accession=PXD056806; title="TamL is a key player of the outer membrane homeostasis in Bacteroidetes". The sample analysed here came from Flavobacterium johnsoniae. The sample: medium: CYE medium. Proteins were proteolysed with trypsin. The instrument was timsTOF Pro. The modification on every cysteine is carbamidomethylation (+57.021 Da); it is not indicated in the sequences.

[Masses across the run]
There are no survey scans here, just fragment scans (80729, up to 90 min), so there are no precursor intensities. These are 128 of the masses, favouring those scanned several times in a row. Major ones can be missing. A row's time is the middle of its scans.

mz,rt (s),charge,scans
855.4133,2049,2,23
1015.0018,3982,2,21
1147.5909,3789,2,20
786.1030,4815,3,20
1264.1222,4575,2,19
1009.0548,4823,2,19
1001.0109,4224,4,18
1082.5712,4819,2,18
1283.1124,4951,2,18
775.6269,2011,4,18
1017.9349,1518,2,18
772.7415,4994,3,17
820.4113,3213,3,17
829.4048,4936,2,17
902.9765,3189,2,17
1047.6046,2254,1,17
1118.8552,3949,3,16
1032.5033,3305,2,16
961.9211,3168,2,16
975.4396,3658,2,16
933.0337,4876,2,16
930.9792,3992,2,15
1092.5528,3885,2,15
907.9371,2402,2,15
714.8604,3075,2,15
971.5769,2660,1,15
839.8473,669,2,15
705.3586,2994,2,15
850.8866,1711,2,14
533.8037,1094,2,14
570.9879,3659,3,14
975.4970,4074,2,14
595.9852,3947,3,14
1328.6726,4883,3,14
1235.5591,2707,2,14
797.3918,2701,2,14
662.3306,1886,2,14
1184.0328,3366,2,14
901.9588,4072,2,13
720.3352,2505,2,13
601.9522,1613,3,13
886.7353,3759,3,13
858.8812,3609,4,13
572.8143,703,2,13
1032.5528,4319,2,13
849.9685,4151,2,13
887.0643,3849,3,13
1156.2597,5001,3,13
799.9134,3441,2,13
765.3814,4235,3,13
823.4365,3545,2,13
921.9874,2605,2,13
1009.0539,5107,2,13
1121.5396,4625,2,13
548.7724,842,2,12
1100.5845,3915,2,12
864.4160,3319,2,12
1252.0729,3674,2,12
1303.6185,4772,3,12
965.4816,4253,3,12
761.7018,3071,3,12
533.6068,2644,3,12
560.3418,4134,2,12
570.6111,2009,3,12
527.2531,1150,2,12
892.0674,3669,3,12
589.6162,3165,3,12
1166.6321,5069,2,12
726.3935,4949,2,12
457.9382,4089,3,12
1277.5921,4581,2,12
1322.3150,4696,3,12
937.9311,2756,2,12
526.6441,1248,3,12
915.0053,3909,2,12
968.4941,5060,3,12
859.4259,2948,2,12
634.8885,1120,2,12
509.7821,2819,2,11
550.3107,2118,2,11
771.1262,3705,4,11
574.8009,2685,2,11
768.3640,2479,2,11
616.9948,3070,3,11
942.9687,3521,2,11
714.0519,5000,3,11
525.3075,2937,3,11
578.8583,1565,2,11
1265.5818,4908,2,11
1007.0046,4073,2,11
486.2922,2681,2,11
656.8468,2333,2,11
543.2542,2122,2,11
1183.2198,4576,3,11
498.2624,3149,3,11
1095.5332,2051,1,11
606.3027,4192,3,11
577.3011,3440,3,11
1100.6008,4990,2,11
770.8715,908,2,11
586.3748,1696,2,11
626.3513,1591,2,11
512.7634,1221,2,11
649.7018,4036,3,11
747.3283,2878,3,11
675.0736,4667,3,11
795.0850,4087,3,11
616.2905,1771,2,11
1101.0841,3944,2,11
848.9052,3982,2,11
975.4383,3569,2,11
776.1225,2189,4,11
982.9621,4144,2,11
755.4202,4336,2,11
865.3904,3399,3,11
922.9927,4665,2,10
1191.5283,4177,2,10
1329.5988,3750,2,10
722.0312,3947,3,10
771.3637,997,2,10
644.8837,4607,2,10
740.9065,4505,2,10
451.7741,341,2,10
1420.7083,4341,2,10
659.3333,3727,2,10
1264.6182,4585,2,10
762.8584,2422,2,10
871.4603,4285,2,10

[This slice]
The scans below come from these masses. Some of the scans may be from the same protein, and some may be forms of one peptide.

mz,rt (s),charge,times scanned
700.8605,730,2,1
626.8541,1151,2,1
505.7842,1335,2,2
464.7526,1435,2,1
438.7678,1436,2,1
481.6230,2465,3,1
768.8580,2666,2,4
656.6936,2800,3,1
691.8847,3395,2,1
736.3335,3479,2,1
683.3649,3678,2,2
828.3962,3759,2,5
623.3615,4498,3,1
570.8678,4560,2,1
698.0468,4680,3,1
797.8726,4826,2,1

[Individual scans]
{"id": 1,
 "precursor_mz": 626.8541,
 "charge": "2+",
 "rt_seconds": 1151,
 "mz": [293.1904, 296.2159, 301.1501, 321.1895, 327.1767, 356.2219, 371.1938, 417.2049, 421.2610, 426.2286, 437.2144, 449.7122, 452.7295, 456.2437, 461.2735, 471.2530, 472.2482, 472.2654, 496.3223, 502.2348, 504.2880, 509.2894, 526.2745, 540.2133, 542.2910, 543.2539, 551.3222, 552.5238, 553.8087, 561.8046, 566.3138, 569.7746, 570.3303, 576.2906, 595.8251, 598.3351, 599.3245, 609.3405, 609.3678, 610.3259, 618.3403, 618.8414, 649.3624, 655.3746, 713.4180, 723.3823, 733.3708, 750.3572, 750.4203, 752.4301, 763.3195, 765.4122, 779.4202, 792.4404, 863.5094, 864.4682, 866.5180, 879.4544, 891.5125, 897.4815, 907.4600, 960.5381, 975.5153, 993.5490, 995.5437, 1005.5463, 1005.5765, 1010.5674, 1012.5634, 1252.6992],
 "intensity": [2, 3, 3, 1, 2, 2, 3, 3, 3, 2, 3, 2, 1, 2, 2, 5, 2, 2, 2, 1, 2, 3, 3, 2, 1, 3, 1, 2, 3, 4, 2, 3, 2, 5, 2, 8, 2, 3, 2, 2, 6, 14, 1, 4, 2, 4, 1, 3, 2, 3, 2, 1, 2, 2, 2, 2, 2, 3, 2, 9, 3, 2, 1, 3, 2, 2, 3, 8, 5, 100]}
Suggested sequence: NKLDALHVNTK - near certain
Peak identities: internal DALH = 437.2144, y4 = 461.2735, b4 = 471.2530, b5 = 542.2910, b10²⁺ = 553.8087, y5 = 598.3351, p-NH3²⁺ = 618.3403, b6 = 655.3746, y7-NH3 = 765.4122, b7 = 792.4404, a8 = 863.5094, y8-H2O = 879.4544, b8 = 891.5125, y8 = 897.4815, y9-NH3 = 993.5490, b9 = 1005.5463, y9 = 1010.5674, p = 1252.6992

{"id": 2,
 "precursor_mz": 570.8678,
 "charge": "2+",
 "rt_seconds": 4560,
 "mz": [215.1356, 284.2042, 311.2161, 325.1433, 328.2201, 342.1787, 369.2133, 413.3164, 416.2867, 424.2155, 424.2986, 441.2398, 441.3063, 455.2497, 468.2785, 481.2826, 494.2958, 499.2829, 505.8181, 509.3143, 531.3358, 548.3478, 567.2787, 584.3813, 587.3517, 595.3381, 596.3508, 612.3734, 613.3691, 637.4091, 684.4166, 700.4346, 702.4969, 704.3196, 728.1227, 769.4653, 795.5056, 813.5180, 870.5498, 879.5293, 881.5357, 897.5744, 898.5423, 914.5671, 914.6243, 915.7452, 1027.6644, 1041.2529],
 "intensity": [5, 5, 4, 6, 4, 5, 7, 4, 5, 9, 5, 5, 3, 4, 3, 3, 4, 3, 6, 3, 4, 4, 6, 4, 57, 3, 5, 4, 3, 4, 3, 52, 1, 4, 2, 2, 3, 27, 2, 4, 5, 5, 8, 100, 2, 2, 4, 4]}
Suggested sequence: LITLLGNLGVK - near certain
Peak identities: b3 = 328.2201, internal GNLG = 342.1787, y4 = 416.2867, b4 = 441.3063, y10-NH3²⁺ = 505.8181, y6 = 587.3517, y7 = 700.4346, y8 = 813.5180, y9 = 914.5671

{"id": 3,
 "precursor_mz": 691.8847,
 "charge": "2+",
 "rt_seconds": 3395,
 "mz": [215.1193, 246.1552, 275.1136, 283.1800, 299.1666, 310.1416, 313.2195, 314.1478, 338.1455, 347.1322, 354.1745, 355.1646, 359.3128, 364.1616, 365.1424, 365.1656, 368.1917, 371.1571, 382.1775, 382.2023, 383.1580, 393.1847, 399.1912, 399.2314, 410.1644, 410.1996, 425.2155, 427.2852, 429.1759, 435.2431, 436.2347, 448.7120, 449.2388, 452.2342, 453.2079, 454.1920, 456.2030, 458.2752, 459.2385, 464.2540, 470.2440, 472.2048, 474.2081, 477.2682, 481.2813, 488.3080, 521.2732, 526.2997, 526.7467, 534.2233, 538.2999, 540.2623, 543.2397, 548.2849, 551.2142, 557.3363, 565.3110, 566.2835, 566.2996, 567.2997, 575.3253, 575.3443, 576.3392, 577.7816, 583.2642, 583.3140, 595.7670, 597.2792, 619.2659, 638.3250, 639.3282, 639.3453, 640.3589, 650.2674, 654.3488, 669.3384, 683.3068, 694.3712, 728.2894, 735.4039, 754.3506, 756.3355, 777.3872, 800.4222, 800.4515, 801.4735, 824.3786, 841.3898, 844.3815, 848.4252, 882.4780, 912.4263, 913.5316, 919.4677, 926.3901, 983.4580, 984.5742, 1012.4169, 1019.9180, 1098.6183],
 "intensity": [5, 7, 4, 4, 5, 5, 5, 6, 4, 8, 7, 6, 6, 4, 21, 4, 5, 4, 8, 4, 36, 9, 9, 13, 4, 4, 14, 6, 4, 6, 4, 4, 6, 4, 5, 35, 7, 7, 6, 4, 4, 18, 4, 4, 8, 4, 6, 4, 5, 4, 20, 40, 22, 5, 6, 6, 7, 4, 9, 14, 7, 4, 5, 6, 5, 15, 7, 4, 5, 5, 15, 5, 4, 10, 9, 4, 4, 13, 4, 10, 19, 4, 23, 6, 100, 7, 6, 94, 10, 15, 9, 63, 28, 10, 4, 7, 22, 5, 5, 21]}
Suggested sequence: GVGANALPQSDLLK - very likely
Peak identities: internal GANA = 314.1478, b5-NH3 = 382.1775, b5 = 399.1912, b6-H2O = 452.2342, b6-NH3 = 453.2079, b6 = 470.2440, y4 = 488.3080, y5-H2O = 557.3363, b7-H2O = 565.3110, b7-NH3 = 566.2996, y5 = 575.3443, b7 = 583.3140, internal PQSDLL = 654.3488, y7 = 800.4515, y8 = 913.5316, y9 = 984.5742, y10 = 1098.6183

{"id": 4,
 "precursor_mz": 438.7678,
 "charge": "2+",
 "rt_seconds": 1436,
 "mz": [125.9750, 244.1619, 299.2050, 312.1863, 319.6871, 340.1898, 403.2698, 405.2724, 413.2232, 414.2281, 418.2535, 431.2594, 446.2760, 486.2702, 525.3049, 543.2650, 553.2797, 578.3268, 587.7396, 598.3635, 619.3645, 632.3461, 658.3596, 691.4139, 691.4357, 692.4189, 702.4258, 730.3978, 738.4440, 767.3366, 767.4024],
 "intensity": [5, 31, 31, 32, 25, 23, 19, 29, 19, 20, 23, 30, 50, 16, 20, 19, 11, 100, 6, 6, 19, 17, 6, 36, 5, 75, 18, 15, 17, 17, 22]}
Suggested sequence: GKIFGINK - very likely
Peak identities: b3 = 299.2050, y4-NH3 = 414.2281, y4 = 431.2594, b4 = 446.2760, b5-NH3 = 486.2702, y5 = 578.3268, b6-H2O = 598.3635, y6 = 691.4139

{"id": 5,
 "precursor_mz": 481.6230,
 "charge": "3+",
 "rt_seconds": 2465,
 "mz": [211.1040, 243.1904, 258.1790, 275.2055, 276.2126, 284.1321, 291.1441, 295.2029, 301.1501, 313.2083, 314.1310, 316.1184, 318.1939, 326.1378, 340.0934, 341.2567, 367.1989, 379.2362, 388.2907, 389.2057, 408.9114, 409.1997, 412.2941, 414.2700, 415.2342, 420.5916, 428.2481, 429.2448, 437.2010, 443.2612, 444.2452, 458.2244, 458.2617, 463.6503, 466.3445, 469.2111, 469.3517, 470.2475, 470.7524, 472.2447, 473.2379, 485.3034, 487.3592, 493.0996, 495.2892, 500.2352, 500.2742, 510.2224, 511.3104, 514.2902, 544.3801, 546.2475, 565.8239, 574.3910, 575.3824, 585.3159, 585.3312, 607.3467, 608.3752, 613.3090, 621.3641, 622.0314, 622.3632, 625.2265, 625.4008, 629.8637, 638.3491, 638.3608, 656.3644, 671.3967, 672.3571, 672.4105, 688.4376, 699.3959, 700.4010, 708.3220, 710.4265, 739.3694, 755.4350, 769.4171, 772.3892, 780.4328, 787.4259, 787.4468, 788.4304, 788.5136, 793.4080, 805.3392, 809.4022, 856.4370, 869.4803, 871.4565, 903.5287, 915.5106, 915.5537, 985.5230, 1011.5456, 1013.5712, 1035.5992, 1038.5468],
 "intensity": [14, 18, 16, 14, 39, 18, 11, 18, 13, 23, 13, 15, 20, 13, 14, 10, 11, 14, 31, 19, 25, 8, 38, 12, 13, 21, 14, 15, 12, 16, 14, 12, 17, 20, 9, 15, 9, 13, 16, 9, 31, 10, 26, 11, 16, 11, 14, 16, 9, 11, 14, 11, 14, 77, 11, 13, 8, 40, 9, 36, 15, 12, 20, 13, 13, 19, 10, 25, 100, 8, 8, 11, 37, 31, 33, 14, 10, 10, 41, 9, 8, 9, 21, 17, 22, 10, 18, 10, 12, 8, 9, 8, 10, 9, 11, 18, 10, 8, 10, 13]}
Suggested sequence: ALKVEDVNSVLKK - near certain
Peak identities: y2-NH3 = 258.1790, y2 = 275.2055, internal VNS = 301.1501, internal LKV = 341.2567, y3 = 388.2907, b4 = 412.2941, y8-NH3²⁺ = 443.2612, y4-H2O = 469.3517, b9-NH3²⁺ = 470.2475, y4 = 487.3592, y10²⁺ = 565.8239, y5 = 574.3910, y11-NH3²⁺ = 621.3641, y11²⁺ = 629.8637, b6-H2O = 638.3491, b6 = 656.3644, y6-NH3 = 671.3967, y6 = 688.4376, b7 = 755.4350, b8 = 869.4803, y9-H2O = 1013.5712, b10-NH3 = 1038.5468

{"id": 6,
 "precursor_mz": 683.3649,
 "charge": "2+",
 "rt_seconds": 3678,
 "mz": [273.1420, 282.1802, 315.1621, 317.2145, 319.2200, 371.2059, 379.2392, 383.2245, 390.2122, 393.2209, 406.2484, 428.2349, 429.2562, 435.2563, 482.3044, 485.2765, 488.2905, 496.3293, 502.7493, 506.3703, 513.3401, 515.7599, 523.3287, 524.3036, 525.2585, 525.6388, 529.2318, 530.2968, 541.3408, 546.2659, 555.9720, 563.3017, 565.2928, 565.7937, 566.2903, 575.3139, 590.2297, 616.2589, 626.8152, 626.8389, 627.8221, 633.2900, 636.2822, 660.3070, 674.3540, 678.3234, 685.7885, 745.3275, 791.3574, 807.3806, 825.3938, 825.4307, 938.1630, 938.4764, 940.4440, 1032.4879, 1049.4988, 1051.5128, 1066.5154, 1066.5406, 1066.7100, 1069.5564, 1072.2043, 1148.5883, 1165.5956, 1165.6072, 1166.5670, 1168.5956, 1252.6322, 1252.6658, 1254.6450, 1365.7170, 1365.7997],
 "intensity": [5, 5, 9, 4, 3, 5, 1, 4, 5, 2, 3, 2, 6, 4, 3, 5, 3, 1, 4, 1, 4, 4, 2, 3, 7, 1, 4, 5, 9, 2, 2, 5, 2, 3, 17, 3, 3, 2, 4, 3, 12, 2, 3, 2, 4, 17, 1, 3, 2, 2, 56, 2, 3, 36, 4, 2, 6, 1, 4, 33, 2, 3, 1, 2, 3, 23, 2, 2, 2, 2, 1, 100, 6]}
Suggested sequence: LSVQLFDEMKR - near certain
Peak identities: b3-H2O = 282.1802, internal VQLF = 488.2905, a5 = 513.3401, b5-H2O = 523.3287, b5-NH3 = 524.3036, y8-NH3²⁺ = 525.2585, b5 = 541.3408, y4-NH3 = 546.2659, y4 = 563.3017, y10²⁺ = 626.8152, y5-H2O = 660.3070, p-H2O²⁺ = 674.3540, y5 = 678.3234, y6-H2O = 807.3806, y6 = 825.3938, y7 = 938.4764, y8-NH3 = 1049.4988, y8 = 1066.5406, y9-NH3 = 1148.5883, y9 = 1165.6072, y10 = 1252.6322, p = 1365.7170

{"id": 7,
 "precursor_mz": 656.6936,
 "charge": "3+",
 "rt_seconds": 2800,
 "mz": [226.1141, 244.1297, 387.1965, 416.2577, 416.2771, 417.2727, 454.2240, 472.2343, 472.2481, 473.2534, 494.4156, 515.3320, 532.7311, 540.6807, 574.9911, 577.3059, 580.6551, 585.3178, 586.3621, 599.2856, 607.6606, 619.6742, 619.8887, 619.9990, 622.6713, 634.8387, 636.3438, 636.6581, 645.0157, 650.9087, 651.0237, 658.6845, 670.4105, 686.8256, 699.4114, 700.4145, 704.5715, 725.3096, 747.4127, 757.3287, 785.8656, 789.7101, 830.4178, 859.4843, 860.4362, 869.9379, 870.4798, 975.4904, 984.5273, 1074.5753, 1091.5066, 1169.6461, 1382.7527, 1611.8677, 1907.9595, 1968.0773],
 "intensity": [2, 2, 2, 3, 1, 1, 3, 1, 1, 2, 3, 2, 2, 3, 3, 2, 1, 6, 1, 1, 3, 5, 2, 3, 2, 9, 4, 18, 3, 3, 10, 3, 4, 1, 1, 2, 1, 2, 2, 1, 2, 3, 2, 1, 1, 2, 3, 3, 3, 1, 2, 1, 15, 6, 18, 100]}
Suggested sequence: IDKDIITPDKENAVALGR - toss-up / LDKDIITPDKENAVALGR - toss-up
Mass alone cannot separate the I and L versions.
Peak identities (first sequence): y4 = 416.2577, b4-H2O = 454.2240, b4 = 472.2343, y5 = 515.3320, y16³⁺ = 580.6551, b5 = 585.3178, y6 = 586.3621, b11²⁺ = 634.8387, p-NH3³⁺ = 651.0237, y7 = 700.4145, y16²⁺ = 870.4798, y11 = 1169.6461, y15 = 1611.8677, p = 1968.0773

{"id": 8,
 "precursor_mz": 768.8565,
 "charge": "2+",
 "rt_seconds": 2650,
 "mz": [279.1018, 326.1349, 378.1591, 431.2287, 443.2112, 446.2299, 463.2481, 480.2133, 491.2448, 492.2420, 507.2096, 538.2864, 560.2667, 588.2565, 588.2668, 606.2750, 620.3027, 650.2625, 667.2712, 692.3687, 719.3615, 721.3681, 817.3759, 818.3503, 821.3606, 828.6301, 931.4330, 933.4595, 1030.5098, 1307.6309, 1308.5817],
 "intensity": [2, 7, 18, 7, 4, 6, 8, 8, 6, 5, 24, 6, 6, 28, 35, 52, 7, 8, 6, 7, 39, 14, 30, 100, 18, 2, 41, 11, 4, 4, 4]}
Suggested sequence: not identified

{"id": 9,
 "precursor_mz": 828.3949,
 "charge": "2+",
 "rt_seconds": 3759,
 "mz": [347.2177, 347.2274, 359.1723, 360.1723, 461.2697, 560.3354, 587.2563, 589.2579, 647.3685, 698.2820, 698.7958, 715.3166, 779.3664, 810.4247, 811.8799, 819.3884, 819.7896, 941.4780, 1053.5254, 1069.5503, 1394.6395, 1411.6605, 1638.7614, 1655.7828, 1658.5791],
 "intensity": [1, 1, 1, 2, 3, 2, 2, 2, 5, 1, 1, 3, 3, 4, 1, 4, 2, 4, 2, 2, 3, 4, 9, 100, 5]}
Suggested sequence: none found

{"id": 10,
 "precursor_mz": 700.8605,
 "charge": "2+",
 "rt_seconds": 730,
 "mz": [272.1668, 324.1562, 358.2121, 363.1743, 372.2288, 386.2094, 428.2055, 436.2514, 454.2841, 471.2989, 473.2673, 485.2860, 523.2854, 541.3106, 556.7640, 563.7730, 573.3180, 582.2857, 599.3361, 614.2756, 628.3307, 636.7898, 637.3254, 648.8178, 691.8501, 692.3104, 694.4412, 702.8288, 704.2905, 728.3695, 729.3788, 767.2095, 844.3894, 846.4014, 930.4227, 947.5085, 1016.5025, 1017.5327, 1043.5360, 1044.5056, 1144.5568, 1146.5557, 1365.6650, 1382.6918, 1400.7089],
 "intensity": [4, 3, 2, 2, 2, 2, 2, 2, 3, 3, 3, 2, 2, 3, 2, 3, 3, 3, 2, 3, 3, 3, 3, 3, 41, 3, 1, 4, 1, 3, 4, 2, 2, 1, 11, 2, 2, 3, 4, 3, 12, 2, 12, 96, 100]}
Suggested sequence: QKTLSDENVNPR - near certain
Peak identities: y2 = 272.1668, b3 = 358.2121, y3 = 386.2094, b4 = 471.2989, y4 = 485.2860, b10-NH3²⁺ = 556.7640, y10-H2O²⁺ = 563.7730, y5 = 599.3361, p-H2O²⁺ = 691.8501, y6 = 728.3695, y8 = 930.4227, y10 = 1144.5568, p = 1400.7089

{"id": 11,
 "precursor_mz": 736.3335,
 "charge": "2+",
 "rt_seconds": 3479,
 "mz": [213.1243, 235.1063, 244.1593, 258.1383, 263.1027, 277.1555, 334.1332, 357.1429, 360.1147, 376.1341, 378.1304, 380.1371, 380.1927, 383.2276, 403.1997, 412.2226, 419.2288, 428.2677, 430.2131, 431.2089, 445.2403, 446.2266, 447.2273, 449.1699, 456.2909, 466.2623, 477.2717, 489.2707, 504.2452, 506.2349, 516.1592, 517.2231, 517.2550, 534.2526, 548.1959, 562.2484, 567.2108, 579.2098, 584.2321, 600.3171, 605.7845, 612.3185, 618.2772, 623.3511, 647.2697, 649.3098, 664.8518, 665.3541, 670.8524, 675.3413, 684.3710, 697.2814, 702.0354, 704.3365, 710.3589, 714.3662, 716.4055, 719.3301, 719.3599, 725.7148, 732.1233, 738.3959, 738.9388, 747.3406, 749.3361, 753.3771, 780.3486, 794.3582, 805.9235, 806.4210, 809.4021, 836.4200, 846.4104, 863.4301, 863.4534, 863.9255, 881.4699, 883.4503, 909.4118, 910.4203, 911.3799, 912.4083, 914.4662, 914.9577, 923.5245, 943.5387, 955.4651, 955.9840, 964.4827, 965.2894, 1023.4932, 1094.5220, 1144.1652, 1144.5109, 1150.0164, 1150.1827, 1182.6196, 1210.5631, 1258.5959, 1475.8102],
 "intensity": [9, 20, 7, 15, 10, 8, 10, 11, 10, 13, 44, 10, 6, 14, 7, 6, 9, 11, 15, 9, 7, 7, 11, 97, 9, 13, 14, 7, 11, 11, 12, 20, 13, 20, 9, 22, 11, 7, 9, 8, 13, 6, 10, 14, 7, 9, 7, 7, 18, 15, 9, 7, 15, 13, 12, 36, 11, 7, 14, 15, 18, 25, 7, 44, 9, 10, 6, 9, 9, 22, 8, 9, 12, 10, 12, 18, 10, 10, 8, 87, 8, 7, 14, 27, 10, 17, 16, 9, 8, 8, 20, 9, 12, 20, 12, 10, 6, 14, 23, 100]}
Suggested sequence: DFDALYETASDPK - near certain
Peak identities: a2 = 235.1063, b2 = 263.1027, b3-H2O = 360.1147, b3 = 378.1304, y4 = 446.2266, b4 = 449.1699, y5 = 517.2550, a5 = 534.2526, b5 = 562.2484, y7 = 747.3406, y8 = 910.4203, y9 = 1023.4932, y10 = 1094.5220

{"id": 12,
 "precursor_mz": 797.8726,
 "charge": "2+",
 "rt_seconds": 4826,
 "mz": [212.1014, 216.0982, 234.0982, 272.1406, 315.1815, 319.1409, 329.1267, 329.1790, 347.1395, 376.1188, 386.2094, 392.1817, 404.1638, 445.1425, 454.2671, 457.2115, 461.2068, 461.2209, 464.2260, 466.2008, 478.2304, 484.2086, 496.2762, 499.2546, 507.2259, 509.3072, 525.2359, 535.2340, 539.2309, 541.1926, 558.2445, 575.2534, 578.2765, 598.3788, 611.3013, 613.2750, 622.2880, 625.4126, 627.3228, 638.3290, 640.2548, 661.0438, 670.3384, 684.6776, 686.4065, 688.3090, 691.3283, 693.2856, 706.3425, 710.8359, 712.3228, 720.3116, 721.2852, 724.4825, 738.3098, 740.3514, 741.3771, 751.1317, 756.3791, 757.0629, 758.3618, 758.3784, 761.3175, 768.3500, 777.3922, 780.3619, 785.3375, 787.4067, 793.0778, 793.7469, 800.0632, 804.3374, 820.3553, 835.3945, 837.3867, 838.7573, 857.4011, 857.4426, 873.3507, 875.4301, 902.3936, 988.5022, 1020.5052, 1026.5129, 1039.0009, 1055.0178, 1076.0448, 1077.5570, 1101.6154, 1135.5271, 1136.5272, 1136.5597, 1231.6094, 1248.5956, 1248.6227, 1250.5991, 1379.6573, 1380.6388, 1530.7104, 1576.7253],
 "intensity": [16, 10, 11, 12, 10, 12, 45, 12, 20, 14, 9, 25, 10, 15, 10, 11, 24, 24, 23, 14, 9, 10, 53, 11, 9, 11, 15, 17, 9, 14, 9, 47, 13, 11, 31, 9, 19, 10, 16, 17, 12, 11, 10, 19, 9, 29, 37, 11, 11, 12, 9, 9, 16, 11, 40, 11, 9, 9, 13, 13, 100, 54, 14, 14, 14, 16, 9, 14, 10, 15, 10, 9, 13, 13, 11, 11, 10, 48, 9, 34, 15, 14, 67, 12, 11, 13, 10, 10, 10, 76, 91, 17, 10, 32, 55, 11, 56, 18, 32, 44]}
Suggested sequence: NTMLDYVFDYVSK - near certain
Peak identities: b2 = 216.0982, a3 = 319.1409, b3-H2O = 329.1267, b3 = 347.1395, internal LDY = 392.1817, internal TMLD = 461.2068, y4 = 496.2762, internal DYVF = 525.2359, b5 = 575.2534, y5 = 611.3013, b6-H2O = 720.3116, b6-NH3 = 721.2852, b6 = 738.3098, y6-H2O = 740.3514, y6 = 758.3784, b7-NH3 = 820.3553, b7 = 837.3867, y7 = 857.4426, y8 = 1020.5052, y9 = 1135.5271, y9+i = 1136.5272, y10-NH3 = 1231.6094, y10 = 1248.6227, y11 = 1379.6573

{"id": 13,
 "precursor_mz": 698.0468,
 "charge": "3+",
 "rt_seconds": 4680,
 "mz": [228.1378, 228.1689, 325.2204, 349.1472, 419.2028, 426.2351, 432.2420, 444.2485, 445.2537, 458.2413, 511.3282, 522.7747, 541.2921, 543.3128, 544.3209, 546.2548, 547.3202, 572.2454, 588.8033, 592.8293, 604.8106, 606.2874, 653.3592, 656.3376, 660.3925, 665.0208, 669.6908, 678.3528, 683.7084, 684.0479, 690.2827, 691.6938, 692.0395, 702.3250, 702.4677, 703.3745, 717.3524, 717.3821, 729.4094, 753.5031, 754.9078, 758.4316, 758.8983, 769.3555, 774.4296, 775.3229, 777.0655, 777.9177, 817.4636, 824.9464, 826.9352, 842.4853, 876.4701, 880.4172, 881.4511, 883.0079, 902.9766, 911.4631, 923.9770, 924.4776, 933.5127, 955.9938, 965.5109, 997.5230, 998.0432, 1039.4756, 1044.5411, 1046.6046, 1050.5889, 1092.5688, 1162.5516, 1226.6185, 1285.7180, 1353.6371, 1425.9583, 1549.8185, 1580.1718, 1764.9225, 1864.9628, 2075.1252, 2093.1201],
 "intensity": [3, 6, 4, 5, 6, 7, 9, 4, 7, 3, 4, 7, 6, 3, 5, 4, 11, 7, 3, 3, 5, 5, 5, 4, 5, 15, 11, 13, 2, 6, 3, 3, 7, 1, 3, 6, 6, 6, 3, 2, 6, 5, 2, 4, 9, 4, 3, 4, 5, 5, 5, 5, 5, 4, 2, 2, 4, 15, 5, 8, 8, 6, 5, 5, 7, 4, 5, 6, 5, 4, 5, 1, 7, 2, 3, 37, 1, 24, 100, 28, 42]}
Suggested sequence: no peptide assigned

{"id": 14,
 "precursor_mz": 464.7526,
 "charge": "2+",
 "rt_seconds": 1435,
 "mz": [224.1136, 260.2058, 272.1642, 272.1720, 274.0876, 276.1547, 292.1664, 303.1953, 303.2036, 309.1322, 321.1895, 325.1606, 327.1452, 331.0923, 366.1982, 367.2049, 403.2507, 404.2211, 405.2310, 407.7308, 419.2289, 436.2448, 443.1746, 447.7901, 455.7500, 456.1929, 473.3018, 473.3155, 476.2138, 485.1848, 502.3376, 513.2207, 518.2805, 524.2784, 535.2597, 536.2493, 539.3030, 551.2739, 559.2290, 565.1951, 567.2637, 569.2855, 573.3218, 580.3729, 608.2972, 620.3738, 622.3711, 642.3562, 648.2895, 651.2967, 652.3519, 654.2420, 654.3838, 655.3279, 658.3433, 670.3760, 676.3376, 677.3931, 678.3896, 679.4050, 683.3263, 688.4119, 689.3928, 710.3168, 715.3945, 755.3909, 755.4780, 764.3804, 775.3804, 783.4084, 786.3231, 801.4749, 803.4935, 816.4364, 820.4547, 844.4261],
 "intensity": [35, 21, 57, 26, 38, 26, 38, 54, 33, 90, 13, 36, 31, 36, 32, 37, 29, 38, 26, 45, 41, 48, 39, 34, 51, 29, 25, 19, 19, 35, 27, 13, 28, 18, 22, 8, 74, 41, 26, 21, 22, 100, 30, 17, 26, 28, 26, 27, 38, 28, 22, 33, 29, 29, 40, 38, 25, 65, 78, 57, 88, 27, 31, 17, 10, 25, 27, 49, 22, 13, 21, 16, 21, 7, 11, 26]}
Suggested sequence: GGHGFGLGVK - near certain
Peak identities: a3 = 224.1136, y3 = 303.2036, b4 = 309.1322, y8²⁺ = 407.7308, y9²⁺ = 436.2448, p-H2O²⁺ = 455.7500, b5 = 456.1929, y5 = 473.3018, b6 = 513.2207, b7-H2O = 608.2972, y6 = 620.3738, a8 = 655.3279, y7 = 677.3931, b8 = 683.3263, b9-H2O = 764.3804

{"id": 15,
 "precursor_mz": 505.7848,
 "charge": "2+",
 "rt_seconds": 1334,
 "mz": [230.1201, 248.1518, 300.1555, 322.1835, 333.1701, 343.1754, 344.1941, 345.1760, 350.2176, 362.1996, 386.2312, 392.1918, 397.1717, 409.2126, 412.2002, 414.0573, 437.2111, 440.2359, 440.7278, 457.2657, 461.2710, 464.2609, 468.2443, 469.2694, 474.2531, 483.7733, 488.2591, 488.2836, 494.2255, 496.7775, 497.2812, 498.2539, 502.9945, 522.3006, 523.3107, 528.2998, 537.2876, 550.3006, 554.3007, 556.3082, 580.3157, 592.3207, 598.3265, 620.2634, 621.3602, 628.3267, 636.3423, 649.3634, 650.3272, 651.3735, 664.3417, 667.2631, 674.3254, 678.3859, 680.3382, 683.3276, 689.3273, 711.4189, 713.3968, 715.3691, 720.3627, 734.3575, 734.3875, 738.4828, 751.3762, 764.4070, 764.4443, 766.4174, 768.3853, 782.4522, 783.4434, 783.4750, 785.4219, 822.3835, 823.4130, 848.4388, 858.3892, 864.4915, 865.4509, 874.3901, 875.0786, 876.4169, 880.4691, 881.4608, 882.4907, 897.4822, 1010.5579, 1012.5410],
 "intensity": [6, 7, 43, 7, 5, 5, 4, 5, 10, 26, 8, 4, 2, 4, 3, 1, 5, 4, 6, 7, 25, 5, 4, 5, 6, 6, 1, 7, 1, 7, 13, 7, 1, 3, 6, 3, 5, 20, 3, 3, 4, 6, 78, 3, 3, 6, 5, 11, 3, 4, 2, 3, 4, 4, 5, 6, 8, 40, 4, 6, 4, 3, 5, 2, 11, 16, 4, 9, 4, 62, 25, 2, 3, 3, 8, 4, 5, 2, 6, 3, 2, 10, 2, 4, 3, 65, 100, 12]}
Against scan 1, the neutral mass is about 242.14 Da lighter. Shared peaks include that scan's y4, y5 and y8. Shifted by that mass: scan 1's b5 to 300.1555 (b3 here), b7 to 550.3006 (b5 here), b8 to 649.3634 (b6 here).
Suggested sequence: LDALHVNTK - near certain
Peak identities: b3 = 300.1555, y3-H2O = 344.1941, y3-NH3 = 345.1760, internal LHV = 350.2176, y3 = 362.1996, internal DALH = 437.2111, y8-H2O²⁺ = 440.2359, y8-NH3²⁺ = 440.7278, y4 = 461.2710, internal LHVN = 464.2609, p-H2O²⁺ = 496.7775, p-NH3²⁺ = 497.2812, a5 = 522.3006, b5 = 550.3006, y5-H2O = 580.3157, y5 = 598.3265, b6 = 649.3634, y6 = 711.4189, y7-H2O = 764.4443, y7 = 782.4522, y8-NH3 = 880.4691, y8 = 897.4822, p = 1010.5579

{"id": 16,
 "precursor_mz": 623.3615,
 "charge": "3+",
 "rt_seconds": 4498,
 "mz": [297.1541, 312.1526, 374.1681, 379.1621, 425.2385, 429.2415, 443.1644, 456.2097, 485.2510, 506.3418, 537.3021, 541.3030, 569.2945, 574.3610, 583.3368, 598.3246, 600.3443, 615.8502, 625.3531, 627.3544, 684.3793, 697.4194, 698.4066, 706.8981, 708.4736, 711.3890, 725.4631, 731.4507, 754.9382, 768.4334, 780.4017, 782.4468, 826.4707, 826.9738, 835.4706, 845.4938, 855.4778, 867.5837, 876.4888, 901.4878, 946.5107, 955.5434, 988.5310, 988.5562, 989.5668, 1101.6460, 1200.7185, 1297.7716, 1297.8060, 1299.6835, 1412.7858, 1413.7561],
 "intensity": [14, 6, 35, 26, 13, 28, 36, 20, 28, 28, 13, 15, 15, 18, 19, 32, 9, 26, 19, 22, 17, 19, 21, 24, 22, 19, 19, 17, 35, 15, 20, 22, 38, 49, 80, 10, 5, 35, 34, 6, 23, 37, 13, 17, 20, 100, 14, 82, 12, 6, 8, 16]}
Suggested sequence: VVGSIDPVLLSDVKDAIK - very likely
Peak identities: internal DPV = 312.1526, internal IDPV = 425.2385, y4-NH3 = 429.2415, y5 = 574.3610, internal PVLLSD = 625.3531, y13²⁺ = 706.8981, y14-NH3²⁺ = 754.9382, y16-H2O²⁺ = 826.4707, y16-NH3²⁺ = 826.9738, y16²⁺ = 835.4706, y17-NH3²⁺ = 876.4888, y9 = 988.5562, y9+i = 989.5668, y10 = 1101.6460, y11 = 1200.7185, y12 = 1297.7716, y13 = 1412.7858

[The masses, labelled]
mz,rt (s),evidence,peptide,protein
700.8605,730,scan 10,QKTLSDENVNPR,"Efflux transporter, RND family, MFP subunit (A5FEL1)"
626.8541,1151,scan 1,NKLDALHVNTK,"Efflux transporter, RND family, MFP subunit (A5FEL1)"
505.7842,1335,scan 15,LDALHVNTK,"Efflux transporter, RND family, MFP subunit (A5FEL1)"
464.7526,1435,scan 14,GGHGFGLGVK,Acetyl esterase/lipase (A0A1M5QG71)
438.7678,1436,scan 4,GKIFGINK,"Efflux transporter, RND family, MFP subunit (A5FEL1)"
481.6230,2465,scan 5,ALKVEDVNSVLKK,Peptidase family M16 domain protein (A5FHP1)
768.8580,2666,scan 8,unlabelled,-
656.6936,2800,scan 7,IDKDIITPDKENAVALGR (I or L uncertain),Peptidase family M16 domain protein (A5FHP1)
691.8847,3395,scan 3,GVGANALPQSDLLK,DNA polymerase III subunit delta (A5FFT7)
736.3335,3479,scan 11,DFDALYETASDPK,N-acetyltransferase domain-containing protein (A5FF19)
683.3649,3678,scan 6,LSVQLFDEMKR,acetyl-CoA C-acyltransferase (A0A1M5IZT2)
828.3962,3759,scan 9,unlabelled,-
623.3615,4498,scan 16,VVGSIDPVLLSDVKDAIK,Uncharacterized protein (A5FDT9)
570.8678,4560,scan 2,LITLLGNLGVK,murA
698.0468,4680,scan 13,unlabelled,-
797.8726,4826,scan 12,NTMLDYVFDYVSK,N-acetyltransferase domain-containing protein (A5FF19)

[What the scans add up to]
- Scans 1, 4, 10 and 15: 4 peptides of Efflux transporter, RND family, MFP subunit (Fjoh_3345, A5FEL1). These scans cover residues 160-171, 193-203 and 279-286 of its 421 residues.
- Scans 5 and 7: 2 peptides of Peptidase family M16 domain protein (Fjoh_2253, A5FHP1). These scans cover residues 721-738 and 881-893 of its 912 residues.
- Scans 11 and 12: 2 peptides of N-acetyltransferase domain-containing protein (Fjoh_3181, A5FF19). These scans cover residues 23-35 and 113-125 of its 174 residues.